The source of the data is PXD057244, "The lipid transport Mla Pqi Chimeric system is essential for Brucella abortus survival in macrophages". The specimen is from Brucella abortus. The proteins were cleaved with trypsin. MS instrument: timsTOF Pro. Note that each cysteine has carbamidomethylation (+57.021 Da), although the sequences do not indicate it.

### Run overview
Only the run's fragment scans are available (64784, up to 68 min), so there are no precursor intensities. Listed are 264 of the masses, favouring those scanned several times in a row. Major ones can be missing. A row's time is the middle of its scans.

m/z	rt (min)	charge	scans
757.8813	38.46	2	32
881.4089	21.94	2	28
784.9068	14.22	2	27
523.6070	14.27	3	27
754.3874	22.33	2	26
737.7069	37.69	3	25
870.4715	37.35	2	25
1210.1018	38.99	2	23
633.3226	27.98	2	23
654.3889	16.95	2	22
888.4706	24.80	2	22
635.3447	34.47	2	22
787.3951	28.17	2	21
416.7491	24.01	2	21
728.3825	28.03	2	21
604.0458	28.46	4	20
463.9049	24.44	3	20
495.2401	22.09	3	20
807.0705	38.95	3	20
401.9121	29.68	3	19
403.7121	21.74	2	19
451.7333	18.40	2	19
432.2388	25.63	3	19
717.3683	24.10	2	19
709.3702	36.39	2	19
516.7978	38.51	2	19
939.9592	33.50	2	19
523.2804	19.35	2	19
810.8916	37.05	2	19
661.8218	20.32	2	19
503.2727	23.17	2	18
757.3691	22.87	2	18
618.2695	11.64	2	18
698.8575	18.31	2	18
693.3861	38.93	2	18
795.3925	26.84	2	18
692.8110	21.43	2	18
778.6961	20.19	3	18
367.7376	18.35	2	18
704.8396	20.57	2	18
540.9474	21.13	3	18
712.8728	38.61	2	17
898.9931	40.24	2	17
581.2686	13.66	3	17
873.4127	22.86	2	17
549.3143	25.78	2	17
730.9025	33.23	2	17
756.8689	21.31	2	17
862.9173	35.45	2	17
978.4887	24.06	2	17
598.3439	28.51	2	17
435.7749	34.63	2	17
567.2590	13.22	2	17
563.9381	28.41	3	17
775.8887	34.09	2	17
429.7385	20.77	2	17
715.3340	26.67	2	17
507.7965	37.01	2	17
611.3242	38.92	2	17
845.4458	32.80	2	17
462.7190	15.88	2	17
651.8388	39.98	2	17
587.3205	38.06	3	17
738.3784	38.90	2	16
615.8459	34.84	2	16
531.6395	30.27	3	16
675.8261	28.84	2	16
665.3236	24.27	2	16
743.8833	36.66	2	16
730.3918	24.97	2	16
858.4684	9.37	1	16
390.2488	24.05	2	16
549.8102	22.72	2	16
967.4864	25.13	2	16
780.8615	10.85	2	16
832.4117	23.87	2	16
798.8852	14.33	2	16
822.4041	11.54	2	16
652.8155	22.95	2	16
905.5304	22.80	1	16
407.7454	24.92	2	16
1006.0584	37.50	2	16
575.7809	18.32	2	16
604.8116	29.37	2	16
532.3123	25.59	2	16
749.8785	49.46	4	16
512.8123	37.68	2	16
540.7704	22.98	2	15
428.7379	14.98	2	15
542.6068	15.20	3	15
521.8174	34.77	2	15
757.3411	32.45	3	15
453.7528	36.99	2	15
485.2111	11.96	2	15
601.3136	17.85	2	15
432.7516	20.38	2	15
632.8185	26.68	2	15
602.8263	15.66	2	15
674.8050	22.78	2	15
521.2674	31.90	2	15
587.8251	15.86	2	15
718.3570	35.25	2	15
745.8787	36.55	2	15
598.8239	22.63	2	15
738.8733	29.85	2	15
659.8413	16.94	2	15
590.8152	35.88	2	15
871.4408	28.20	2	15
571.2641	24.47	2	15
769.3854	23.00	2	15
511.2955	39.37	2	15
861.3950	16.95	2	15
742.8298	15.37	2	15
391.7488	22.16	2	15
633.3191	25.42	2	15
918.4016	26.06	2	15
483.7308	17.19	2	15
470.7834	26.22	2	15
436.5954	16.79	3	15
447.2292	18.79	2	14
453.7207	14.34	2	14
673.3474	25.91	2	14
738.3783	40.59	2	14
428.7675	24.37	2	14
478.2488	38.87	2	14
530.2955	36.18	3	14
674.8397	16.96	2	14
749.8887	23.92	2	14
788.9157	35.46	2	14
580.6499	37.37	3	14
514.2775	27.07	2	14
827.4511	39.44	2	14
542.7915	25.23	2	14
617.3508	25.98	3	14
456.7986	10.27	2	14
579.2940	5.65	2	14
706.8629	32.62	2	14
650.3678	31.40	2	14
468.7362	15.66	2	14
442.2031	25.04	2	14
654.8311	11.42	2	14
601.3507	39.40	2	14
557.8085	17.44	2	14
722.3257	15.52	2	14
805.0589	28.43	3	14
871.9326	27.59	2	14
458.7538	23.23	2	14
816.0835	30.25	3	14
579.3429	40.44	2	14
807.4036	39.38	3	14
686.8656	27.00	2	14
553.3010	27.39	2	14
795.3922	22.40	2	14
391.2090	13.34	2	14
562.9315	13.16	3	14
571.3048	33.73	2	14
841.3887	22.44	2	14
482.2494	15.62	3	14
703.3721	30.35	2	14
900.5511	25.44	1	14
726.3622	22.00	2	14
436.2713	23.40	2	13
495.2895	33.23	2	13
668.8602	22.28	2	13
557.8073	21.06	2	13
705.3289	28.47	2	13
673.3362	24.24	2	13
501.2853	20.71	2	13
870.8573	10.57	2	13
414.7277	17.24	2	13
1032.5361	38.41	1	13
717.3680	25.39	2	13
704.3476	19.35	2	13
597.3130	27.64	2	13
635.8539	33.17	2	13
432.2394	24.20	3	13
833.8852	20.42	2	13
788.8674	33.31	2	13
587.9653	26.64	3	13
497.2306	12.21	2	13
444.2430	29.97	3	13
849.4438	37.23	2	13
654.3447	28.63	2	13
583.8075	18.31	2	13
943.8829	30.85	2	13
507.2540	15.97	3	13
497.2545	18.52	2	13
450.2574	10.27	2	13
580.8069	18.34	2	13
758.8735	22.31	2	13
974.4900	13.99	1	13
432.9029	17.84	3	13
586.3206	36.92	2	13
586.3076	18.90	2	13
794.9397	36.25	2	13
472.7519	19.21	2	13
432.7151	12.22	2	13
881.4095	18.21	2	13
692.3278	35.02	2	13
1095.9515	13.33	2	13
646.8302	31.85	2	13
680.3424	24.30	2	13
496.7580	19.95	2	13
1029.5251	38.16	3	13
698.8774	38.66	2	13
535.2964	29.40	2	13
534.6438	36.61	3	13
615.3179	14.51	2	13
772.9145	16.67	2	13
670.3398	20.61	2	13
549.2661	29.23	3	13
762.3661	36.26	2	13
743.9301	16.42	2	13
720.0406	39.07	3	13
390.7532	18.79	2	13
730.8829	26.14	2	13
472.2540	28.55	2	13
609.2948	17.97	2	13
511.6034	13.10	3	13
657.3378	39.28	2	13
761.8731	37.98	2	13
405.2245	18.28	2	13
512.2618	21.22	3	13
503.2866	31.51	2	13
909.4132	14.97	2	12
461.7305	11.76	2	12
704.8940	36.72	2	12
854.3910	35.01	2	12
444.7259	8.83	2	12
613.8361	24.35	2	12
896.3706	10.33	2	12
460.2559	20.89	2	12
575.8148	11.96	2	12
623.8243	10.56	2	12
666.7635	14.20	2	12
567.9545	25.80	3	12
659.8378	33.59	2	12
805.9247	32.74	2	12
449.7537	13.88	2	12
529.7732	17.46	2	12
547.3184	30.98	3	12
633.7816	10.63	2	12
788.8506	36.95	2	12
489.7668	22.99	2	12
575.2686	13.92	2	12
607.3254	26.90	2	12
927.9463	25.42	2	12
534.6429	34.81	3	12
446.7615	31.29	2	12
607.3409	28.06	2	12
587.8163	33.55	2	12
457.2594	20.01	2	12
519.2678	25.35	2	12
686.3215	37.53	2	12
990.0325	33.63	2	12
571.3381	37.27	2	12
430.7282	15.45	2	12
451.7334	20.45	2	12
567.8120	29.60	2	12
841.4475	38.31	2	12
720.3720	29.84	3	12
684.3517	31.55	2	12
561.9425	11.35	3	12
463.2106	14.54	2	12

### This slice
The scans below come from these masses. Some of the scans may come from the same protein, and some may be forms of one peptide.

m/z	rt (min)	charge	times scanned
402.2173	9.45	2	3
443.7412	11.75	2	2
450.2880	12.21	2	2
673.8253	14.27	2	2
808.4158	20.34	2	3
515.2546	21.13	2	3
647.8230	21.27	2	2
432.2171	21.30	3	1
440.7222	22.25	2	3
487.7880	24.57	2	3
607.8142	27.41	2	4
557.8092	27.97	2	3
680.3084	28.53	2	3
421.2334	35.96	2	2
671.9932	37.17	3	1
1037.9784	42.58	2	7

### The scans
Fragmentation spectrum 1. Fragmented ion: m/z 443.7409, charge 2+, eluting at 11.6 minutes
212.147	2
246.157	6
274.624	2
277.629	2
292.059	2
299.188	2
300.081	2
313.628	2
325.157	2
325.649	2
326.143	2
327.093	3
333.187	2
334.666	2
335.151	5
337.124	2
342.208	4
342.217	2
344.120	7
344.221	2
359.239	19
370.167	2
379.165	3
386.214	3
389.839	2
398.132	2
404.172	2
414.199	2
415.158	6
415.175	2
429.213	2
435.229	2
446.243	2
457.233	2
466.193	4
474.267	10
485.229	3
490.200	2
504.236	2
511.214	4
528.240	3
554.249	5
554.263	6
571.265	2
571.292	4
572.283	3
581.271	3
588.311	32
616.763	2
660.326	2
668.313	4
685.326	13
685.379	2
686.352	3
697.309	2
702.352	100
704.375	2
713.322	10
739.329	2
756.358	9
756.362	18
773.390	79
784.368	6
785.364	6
Assigned peaks: 246.157 y2+, 342.217 y3-NH3+, 344.120 int. NND, 359.239 y3+, 414.199 int. NDLA, 415.158 int. ANND, 435.229 parent-NH3++, 474.267 y4+, 511.214 b5-NH3+, 528.240 b5+, 588.311 y5+, 685.326 y6-NH3+, 702.352 y6+, 756.362 y7-NH3+, 773.390 y7+
Best hit: IANNDLAR
Confidence: firm

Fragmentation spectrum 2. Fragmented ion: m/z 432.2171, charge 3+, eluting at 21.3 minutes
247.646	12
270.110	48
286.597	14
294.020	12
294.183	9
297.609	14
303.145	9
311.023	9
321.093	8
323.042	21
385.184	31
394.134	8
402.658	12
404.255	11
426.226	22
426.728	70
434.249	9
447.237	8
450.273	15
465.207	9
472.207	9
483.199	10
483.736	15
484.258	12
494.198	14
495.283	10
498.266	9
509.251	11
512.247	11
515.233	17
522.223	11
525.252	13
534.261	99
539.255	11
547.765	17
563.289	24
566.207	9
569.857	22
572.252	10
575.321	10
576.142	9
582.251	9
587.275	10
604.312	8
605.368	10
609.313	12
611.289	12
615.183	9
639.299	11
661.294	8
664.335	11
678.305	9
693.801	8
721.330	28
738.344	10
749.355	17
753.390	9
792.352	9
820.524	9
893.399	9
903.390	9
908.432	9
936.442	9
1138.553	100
Assigned peaks: 247.646 y3++, 426.226 y6++, 483.736 y7++, 525.252 y8-H2O++, 534.261 y8++, 609.313 y4+, 721.330 y5-NH3+, 1138.553 y9+
Best hit: GVATDIEDYRR
Confidence: firm

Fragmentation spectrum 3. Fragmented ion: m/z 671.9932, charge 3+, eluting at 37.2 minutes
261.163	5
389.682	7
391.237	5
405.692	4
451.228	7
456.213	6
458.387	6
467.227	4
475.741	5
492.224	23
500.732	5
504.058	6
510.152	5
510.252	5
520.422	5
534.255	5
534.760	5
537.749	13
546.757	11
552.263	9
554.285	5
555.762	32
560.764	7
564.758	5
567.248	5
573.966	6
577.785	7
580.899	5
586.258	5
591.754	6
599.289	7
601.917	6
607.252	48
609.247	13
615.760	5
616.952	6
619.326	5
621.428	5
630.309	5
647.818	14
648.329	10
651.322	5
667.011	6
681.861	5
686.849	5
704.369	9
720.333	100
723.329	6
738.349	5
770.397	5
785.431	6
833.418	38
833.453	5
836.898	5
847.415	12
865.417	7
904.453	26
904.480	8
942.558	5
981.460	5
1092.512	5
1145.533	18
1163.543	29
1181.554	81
Assigned peaks: none
Best hit: not identified

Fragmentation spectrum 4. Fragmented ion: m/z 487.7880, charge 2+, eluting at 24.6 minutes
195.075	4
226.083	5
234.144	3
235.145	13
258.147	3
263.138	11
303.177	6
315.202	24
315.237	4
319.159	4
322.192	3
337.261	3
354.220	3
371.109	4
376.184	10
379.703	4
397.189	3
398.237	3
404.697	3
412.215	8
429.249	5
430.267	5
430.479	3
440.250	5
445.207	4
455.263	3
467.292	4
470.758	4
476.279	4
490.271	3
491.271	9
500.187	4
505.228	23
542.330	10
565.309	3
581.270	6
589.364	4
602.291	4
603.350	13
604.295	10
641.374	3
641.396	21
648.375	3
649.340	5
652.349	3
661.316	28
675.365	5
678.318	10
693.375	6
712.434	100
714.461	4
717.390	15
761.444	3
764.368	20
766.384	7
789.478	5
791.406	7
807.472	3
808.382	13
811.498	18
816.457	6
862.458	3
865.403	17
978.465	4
Assigned peaks: 235.145 a2+, 263.138 b2+, 315.202 y3+, 398.237 int. AVLN, 412.215 y4-NH3+, 429.249 y4+, 542.330 y5+, 641.396 y6+, 712.434 y7+, 811.498 y8+
Best hit: YVAVLNPAK
Confidence: firm

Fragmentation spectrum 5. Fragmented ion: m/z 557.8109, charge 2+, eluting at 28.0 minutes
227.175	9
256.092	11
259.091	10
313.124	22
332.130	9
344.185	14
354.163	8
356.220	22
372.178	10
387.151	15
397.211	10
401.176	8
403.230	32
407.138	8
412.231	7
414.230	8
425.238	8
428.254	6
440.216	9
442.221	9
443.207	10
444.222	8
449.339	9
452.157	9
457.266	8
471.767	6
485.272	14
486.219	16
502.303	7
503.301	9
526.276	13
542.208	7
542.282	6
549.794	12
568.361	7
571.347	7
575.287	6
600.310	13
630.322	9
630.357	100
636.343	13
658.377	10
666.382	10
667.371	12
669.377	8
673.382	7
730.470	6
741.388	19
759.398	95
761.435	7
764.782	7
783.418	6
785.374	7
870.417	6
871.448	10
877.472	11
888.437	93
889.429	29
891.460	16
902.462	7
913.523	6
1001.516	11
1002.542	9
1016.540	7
Assigned peaks: 227.175 b2+, 259.091 int. EE, 354.163 int. LEE-H2O, 356.220 b3+, 372.178 int. LEE, 387.151 int. EEAG, 403.230 y3+, 485.272 y4-NH3+, 502.303 y4+, 630.357 y6+, 741.388 y7-H2O+, 759.398 y7+, 870.417 y8-H2O+, 888.437 y8+, 1001.516 y9+
Best hit: LLEEAGVIDR
Confidence: firm

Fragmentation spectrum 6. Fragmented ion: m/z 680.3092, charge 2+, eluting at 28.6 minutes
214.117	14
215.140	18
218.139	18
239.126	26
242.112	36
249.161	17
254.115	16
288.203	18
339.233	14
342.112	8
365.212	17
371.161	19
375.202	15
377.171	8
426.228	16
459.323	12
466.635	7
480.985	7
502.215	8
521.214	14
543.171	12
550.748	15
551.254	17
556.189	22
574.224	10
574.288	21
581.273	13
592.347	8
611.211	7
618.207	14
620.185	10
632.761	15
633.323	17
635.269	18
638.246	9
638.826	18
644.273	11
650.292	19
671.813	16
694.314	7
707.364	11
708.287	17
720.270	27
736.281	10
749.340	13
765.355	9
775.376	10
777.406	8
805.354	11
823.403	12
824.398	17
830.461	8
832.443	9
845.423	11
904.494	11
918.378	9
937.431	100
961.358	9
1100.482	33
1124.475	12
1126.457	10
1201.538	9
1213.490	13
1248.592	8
Assigned peaks: none
Best hit: no reliable match

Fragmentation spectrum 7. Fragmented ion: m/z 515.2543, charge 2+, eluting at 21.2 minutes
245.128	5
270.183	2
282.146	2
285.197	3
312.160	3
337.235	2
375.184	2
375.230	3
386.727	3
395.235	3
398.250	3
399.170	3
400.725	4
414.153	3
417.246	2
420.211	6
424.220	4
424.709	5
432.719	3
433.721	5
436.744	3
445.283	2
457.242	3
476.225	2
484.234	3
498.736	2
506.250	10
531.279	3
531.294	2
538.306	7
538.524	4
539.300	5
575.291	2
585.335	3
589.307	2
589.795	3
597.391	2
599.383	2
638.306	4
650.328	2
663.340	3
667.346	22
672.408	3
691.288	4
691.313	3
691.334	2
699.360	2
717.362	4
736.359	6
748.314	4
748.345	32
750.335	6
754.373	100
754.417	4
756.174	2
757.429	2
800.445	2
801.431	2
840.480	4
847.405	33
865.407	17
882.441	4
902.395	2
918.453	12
Assigned peaks: 245.128 y2-NH3+, 375.230 y3+, 432.719 y7-H2O++, 506.250 parent-H2O++, 538.306 y4+, 650.328 y5-NH3+, 667.346 y5+, 736.359 y6-H2O+, 750.335 b6-H2O+, 754.373 y6+, 865.407 y7-NH3+, 882.441 y7+
Best hit: FQSEYLSR
Confidence: firm

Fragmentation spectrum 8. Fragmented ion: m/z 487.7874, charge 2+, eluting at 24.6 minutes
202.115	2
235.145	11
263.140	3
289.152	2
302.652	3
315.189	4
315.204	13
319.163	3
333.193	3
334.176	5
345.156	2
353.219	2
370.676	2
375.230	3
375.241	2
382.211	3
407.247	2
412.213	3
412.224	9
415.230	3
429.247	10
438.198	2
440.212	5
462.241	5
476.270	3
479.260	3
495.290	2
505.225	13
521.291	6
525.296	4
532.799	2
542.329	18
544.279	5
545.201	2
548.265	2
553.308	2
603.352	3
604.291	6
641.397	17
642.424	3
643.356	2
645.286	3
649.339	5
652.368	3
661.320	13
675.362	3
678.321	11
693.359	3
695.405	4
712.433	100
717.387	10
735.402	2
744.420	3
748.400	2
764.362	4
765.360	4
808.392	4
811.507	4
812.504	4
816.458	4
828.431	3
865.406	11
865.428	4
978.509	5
Same precursor as scan 4 and at about the same time. The peaks in common include scan 4's b2+, y3+, y4+, y5+, y6+, y7+ and y8+.
Assigned peaks: 235.145 a2+, 263.140 b2+, 315.204 y3+, 334.176 b3+, 412.224 y4-NH3+, 415.230 b4-H2O+, 429.247 y4+, 525.296 y5-NH3+, 542.329 y5+, 641.397 y6+, 643.356 b6-NH3+, 695.405 y7-NH3+, 712.433 y7+, 811.507 y8+
Best hit: YVAVLNPAK
Confidence: firm

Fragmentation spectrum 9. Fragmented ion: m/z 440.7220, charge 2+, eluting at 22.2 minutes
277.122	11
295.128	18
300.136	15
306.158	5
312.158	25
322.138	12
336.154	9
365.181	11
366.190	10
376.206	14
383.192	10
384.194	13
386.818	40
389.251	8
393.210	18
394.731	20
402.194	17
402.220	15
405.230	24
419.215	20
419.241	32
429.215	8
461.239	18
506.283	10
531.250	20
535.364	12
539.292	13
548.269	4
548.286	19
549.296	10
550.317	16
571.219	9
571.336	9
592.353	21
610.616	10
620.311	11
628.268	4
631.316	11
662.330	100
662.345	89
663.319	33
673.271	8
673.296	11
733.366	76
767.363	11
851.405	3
Assigned peaks: 306.158 y2+, 402.220 y3-NH3+, 419.241 y3+, 531.250 y4-NH3+, 548.286 y4+, 662.330 y5+, 733.366 y6+
Best hit: FANEIMR
Confidence: firm

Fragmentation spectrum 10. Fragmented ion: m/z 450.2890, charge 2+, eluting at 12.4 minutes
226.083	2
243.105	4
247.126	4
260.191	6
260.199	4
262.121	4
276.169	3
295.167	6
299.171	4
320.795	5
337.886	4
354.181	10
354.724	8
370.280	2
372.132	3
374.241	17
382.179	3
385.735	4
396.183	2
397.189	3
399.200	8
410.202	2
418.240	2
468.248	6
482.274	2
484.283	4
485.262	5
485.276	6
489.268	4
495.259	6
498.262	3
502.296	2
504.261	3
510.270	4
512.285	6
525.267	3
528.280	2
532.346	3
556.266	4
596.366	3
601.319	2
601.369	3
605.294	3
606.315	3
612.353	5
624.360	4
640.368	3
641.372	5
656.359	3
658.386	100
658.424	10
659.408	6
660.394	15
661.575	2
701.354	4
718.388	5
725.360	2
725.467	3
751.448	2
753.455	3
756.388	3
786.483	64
Assigned peaks: 260.199 y2+, 374.241 y3+, 399.200 int. GVQN, 485.276 y4-NH3+, 502.296 y4+, 601.369 y5+, 640.368 b6+, 641.372 y6-NH3+, 658.386 y6+, 725.467 a7+, 753.455 b7+, 786.483 y7+
Best hit: IKGVQNLK
Confidence: firm

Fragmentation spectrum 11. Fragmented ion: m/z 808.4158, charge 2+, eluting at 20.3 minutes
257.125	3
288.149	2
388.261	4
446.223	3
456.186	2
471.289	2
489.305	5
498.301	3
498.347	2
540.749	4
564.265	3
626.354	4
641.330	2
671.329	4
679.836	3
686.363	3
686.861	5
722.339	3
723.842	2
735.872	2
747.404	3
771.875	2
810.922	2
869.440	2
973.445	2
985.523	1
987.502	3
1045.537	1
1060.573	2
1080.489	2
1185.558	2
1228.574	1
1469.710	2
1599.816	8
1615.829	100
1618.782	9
Assigned peaks: 471.289 y4-H2O+, 489.305 y4+, 498.301 b4+, 564.265 b9++, 626.354 b5+, 671.329 b11++, 869.440 b7+, 973.445 y8-NH3+, 1228.574 b10+, 1469.710 b12+
Best hit: IRLDQQDEETLQK
Confidence: firm

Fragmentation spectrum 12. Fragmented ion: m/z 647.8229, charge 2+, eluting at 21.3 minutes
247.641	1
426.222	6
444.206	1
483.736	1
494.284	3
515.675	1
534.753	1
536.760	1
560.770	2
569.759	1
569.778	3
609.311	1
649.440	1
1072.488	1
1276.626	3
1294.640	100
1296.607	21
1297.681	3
The same neutral mass as scan 2, at another charge and at about the same time. Shared peaks include scan 2's y4+, y6++ and y7++.
Assigned peaks: 426.222 y6++, 444.206 b5+, 483.736 y7++, 494.284 y3+, 560.770 b10++, 569.778 y9++, 609.311 y4+, 1294.640 parent+
Best hit: GVATDIEDYRR
Confidence: good

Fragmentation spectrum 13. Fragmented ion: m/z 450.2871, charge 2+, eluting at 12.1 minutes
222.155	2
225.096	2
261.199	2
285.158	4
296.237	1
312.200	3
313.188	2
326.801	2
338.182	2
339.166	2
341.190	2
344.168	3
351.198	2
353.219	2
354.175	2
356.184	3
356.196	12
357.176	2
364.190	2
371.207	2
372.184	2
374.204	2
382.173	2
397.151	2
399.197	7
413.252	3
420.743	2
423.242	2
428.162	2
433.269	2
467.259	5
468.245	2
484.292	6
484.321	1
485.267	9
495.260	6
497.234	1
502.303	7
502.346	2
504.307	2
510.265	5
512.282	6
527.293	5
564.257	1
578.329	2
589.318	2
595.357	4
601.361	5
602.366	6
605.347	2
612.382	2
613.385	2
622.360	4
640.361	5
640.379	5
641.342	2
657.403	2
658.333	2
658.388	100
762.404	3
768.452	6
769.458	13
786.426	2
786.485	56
The same precursor as scan 10 and at about the same time. The peaks in common include that scan's b6+, y4+, y5+, y6+ and y7+.
Assigned peaks: 285.158 int. GVQ, 356.196 int. QNL, 399.197 int. GVQN, 413.252 int. KGVQ, 484.292 y4-H2O+, 485.267 y4-NH3+, 502.303 y4+, 601.361 y5+, 612.382 a6+, 640.379 b6+, 658.388 y6+, 769.458 y7-NH3+, 786.485 y7+
Best hit: IKGVQNLK
Confidence: firm

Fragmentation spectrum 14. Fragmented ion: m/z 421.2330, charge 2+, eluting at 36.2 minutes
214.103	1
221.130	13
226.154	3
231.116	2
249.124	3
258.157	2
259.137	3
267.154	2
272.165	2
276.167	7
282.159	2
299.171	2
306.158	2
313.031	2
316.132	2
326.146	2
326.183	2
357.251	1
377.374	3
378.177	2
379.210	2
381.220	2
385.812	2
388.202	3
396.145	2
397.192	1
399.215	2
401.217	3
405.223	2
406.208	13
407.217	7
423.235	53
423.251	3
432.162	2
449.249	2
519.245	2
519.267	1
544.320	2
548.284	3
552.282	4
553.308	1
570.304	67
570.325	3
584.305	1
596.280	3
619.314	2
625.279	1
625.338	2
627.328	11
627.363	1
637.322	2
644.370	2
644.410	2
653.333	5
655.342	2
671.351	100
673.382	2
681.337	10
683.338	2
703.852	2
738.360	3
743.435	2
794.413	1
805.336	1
Assigned peaks: 221.130 int. TF-CO, 249.124 int. TF, 258.157 y2-H2O+, 259.137 y2-NH3+, 276.167 y2+, 401.217 b4-H2O+, 405.223 y3-H2O+, 406.208 y3-NH3+, 423.235 y3+, 548.284 b5-H2O+, 570.304 y4+, 671.351 y5+
Best hit: GLTFFTR
Confidence: firm

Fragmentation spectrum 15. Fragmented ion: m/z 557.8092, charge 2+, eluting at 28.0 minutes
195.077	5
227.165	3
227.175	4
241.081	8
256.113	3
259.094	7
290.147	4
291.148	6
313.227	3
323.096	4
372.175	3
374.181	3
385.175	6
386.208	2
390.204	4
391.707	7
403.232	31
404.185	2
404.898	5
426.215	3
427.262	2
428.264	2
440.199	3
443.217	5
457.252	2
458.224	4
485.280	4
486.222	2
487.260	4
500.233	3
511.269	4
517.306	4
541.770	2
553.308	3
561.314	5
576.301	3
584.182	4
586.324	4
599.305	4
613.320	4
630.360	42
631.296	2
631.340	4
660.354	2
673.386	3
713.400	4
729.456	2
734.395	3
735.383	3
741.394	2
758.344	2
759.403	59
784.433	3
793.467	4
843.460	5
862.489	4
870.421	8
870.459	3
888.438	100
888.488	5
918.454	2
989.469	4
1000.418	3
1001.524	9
The same precursor as scan 5 and at about the same time. The peaks in common include that scan's b2+, y3+, y6+, y7+, y8+ and y9+.
Assigned peaks: 227.175 b2+, 241.081 int. EE-H2O, 259.094 int. EE, 290.147 y2+, 372.175 int. LEE, 386.208 y3-NH3+, 403.232 y3+, 443.217 int. LEEA, 485.280 y4-NH3+, 613.320 b6+, 630.360 y6+, 741.394 y7-H2O+, 759.403 y7+, 888.438 y8+, 1001.524 y9+
Best hit: LLEEAGVIDR
Confidence: firm

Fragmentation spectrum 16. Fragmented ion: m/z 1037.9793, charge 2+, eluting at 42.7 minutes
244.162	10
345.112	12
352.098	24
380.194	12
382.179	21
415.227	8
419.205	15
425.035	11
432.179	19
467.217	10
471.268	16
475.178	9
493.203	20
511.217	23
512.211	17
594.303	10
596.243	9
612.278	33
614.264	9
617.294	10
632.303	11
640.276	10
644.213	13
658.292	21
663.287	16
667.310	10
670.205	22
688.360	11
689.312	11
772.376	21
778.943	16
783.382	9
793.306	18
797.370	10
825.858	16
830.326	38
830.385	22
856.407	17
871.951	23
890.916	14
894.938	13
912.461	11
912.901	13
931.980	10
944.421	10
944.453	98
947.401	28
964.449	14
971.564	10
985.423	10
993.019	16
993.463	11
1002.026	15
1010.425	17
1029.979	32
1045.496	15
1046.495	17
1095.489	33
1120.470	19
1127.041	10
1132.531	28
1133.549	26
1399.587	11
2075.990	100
Assigned peaks: none
Best hit: unknown

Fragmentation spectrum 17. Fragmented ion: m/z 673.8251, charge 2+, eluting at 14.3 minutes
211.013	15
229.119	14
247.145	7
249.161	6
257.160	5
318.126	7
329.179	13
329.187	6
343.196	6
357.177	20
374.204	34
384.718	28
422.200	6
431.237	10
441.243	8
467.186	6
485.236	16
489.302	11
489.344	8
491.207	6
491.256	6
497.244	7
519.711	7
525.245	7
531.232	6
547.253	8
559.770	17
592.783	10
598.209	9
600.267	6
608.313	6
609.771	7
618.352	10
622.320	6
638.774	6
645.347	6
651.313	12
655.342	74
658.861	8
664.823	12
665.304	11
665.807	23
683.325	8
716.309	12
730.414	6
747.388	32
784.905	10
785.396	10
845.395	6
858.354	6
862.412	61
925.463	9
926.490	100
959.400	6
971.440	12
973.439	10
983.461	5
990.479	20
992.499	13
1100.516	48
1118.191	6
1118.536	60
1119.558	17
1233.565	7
Relative to scan 11, this peptide measures about 269.18 Da lighter. The peaks in common include scan 11's y4+. Shifted by that mass: scan 11's b4+ to 229.119 (b2+ here), b5+ to 357.177 (b3+ here), b7+ to 600.267 (b5+ here), b10+ to 959.400 (b8+ here).
Assigned peaks: 229.119 b2+, 257.160 y2-H2O+, 329.179 a3+, 343.196 int. TLQ, 357.177 b3+, 374.204 y6++, 485.236 b4+, 489.302 y4+, 559.770 y9++, 600.267 b5+, 618.352 y5+, 664.823 parent-H2O++, 665.304 parent-NH3++, 747.388 y6+, 845.395 y7-NH3+, 858.354 b7+, 862.412 y7+, 959.400 b8+, 973.439 y8-NH3+, 990.479 y8+, 1100.516 y9-H2O+, 1118.536 y9+, 1233.565 y10+
Best hit: LDQQDEETLQK
Confidence: firm

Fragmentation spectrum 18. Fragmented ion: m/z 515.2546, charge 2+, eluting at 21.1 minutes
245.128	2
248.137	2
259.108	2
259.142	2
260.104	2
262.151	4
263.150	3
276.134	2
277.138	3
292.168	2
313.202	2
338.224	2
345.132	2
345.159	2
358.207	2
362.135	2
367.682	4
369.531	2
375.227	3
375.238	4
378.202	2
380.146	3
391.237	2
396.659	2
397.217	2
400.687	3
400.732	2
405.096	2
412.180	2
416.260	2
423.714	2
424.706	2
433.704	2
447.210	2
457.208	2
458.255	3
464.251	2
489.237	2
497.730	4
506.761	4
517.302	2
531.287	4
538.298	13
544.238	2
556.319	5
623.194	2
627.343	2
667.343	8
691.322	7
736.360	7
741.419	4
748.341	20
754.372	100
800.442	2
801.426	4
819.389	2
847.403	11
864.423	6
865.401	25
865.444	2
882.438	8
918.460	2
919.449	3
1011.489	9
Same precursor as scan 7 and at about the same time. The peaks in common include scan 7's y3+, y4+, y5+, y6+ and y7+.
Assigned peaks: 245.128 y2-NH3+, 248.137 a2+, 259.108 b2-NH3+, 262.151 y2+, 276.134 b2+, 345.159 b3-H2O+, 358.207 y3-NH3+, 362.135 int. SEY-H2O, 375.238 y3+, 380.146 int. SEY, 538.298 y4+, 667.343 y5+, 736.360 y6-H2O+, 754.372 y6+, 864.423 y7-H2O+, 865.401 y7-NH3+, 882.438 y7+
Best hit: FQSEYLSR
Confidence: firm

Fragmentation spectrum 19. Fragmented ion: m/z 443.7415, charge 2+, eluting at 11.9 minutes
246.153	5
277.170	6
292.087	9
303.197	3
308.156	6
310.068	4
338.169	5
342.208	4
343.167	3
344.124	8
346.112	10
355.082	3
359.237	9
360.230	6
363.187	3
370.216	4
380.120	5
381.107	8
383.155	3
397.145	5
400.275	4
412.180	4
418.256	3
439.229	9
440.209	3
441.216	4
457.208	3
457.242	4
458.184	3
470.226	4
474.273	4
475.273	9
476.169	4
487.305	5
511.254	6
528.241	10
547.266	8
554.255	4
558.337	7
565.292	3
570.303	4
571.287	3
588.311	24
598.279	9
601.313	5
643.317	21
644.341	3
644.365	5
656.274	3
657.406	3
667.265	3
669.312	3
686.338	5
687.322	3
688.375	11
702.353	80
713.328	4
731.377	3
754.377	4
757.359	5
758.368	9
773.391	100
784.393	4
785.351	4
The same precursor as scan 1 and at about the same time. Shared peaks include scan 1's b5+, y2+, y3+, y5+, y6+ and y7+.
Assigned peaks: 246.153 y2+, 343.167 y6-NH3++, 359.237 y3+, 457.208 int. NNDL, 457.242 y4-NH3+, 528.241 b5+, 570.303 y5-H2O+, 571.287 y5-NH3+, 588.311 y5+, 702.353 y6+, 773.391 y7+
Best hit: IANNDLAR
Confidence: firm

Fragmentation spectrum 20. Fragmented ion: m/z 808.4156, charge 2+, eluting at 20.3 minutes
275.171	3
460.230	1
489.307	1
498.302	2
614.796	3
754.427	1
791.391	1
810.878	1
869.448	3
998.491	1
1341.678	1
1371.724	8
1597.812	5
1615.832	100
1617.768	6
The same precursor as scan 11 and at about the same time. Shared peaks include that scan's b4+, b7+ and y4+.
Assigned peaks: 275.171 y2+, 489.307 y4+, 498.302 b4+, 614.796 b10++, 754.427 b6+, 869.448 b7+, 998.491 b8+, 1341.678 b11+, 1615.832 parent+
Best hit: IRLDQQDEETLQK
Confidence: good

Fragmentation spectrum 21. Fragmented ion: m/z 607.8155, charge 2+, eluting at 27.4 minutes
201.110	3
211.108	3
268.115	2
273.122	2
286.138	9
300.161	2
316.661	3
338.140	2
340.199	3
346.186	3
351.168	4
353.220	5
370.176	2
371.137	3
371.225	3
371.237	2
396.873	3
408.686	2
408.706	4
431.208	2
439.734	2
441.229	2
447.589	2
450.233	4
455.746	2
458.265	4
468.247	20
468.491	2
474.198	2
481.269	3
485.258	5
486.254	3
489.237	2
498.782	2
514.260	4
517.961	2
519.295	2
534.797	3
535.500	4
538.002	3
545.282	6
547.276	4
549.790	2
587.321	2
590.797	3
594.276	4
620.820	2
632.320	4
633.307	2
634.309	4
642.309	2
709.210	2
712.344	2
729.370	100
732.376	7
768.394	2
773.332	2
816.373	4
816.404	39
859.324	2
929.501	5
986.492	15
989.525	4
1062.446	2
Assigned peaks: 211.108 b2-H2O+, 286.138 b3+, 316.661 y5++, 408.706 y7++, 431.208 y3-NH3+, 468.247 b5-H2O+, 486.254 b5+, 545.282 y4+, 632.320 y5+, 712.344 y6-NH3+, 729.370 y6+, 816.404 y7+, 929.501 y8+, 986.492 y9+
Best hit: EVGLSPSPCLR
Confidence: firm

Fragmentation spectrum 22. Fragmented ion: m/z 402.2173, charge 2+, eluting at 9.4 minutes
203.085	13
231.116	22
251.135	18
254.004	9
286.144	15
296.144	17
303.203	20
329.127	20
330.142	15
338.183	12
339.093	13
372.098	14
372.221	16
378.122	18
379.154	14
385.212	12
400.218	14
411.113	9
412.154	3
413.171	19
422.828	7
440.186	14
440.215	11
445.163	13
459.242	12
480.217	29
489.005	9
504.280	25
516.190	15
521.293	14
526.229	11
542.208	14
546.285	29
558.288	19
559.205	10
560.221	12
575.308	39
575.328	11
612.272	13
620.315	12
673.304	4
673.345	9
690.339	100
Assigned peaks: none
Best hit: no confident match

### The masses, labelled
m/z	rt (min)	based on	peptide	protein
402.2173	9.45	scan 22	not assigned	-
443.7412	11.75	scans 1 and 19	IANNDLAR	Transcriptional regulator, AsnC family (Q578Q2)
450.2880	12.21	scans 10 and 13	IKGVQNLK	Transcriptional regulator, AsnC family (Q578Q2)
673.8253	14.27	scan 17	LDQQDEETLQK	Transcriptional regulator, AsnC family (Q578Q2)
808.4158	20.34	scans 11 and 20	IRLDQQDEETLQK	Transcriptional regulator, AsnC family (Q578Q2)
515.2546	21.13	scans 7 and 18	FQSEYLSR	Transcriptional regulator, AsnC family (Q578Q2)
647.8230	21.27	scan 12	GVATDIEDYRR	Transcriptional regulator, AsnC family (Q578Q2)
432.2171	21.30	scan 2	GVATDIEDYRR	Transcriptional regulator, AsnC family (Q578Q2)
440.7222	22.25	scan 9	FANEIMR	Transcriptional regulator, AsnC family (Q578Q2)
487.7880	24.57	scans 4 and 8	YVAVLNPAK	Transcriptional regulator, AsnC family (Q578Q2)
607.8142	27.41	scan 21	EVGLSPSPCLR	Transcriptional regulator, AsnC family (Q578Q2)
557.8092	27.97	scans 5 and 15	LLEEAGVIDR	Transcriptional regulator, AsnC family (Q578Q2)
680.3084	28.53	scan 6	not assigned	-
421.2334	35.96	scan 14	GLTFFTR	Transcriptional regulator, AsnC family (Q578Q2)
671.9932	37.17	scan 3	not assigned	-
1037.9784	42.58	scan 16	not assigned	-

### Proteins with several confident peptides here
- Scans 1, 2, 4, 5, 7, 8, 9, 10, 11, 12, 13, 14, 15, 17, 18, 19, 20 and 21: 11 peptides of Transcriptional regulator, AsnC family (BruAb2_0459, Q578Q2). These scans cover residues 22-40, 44-62, 66-92 and 112-138 of its 154 residues.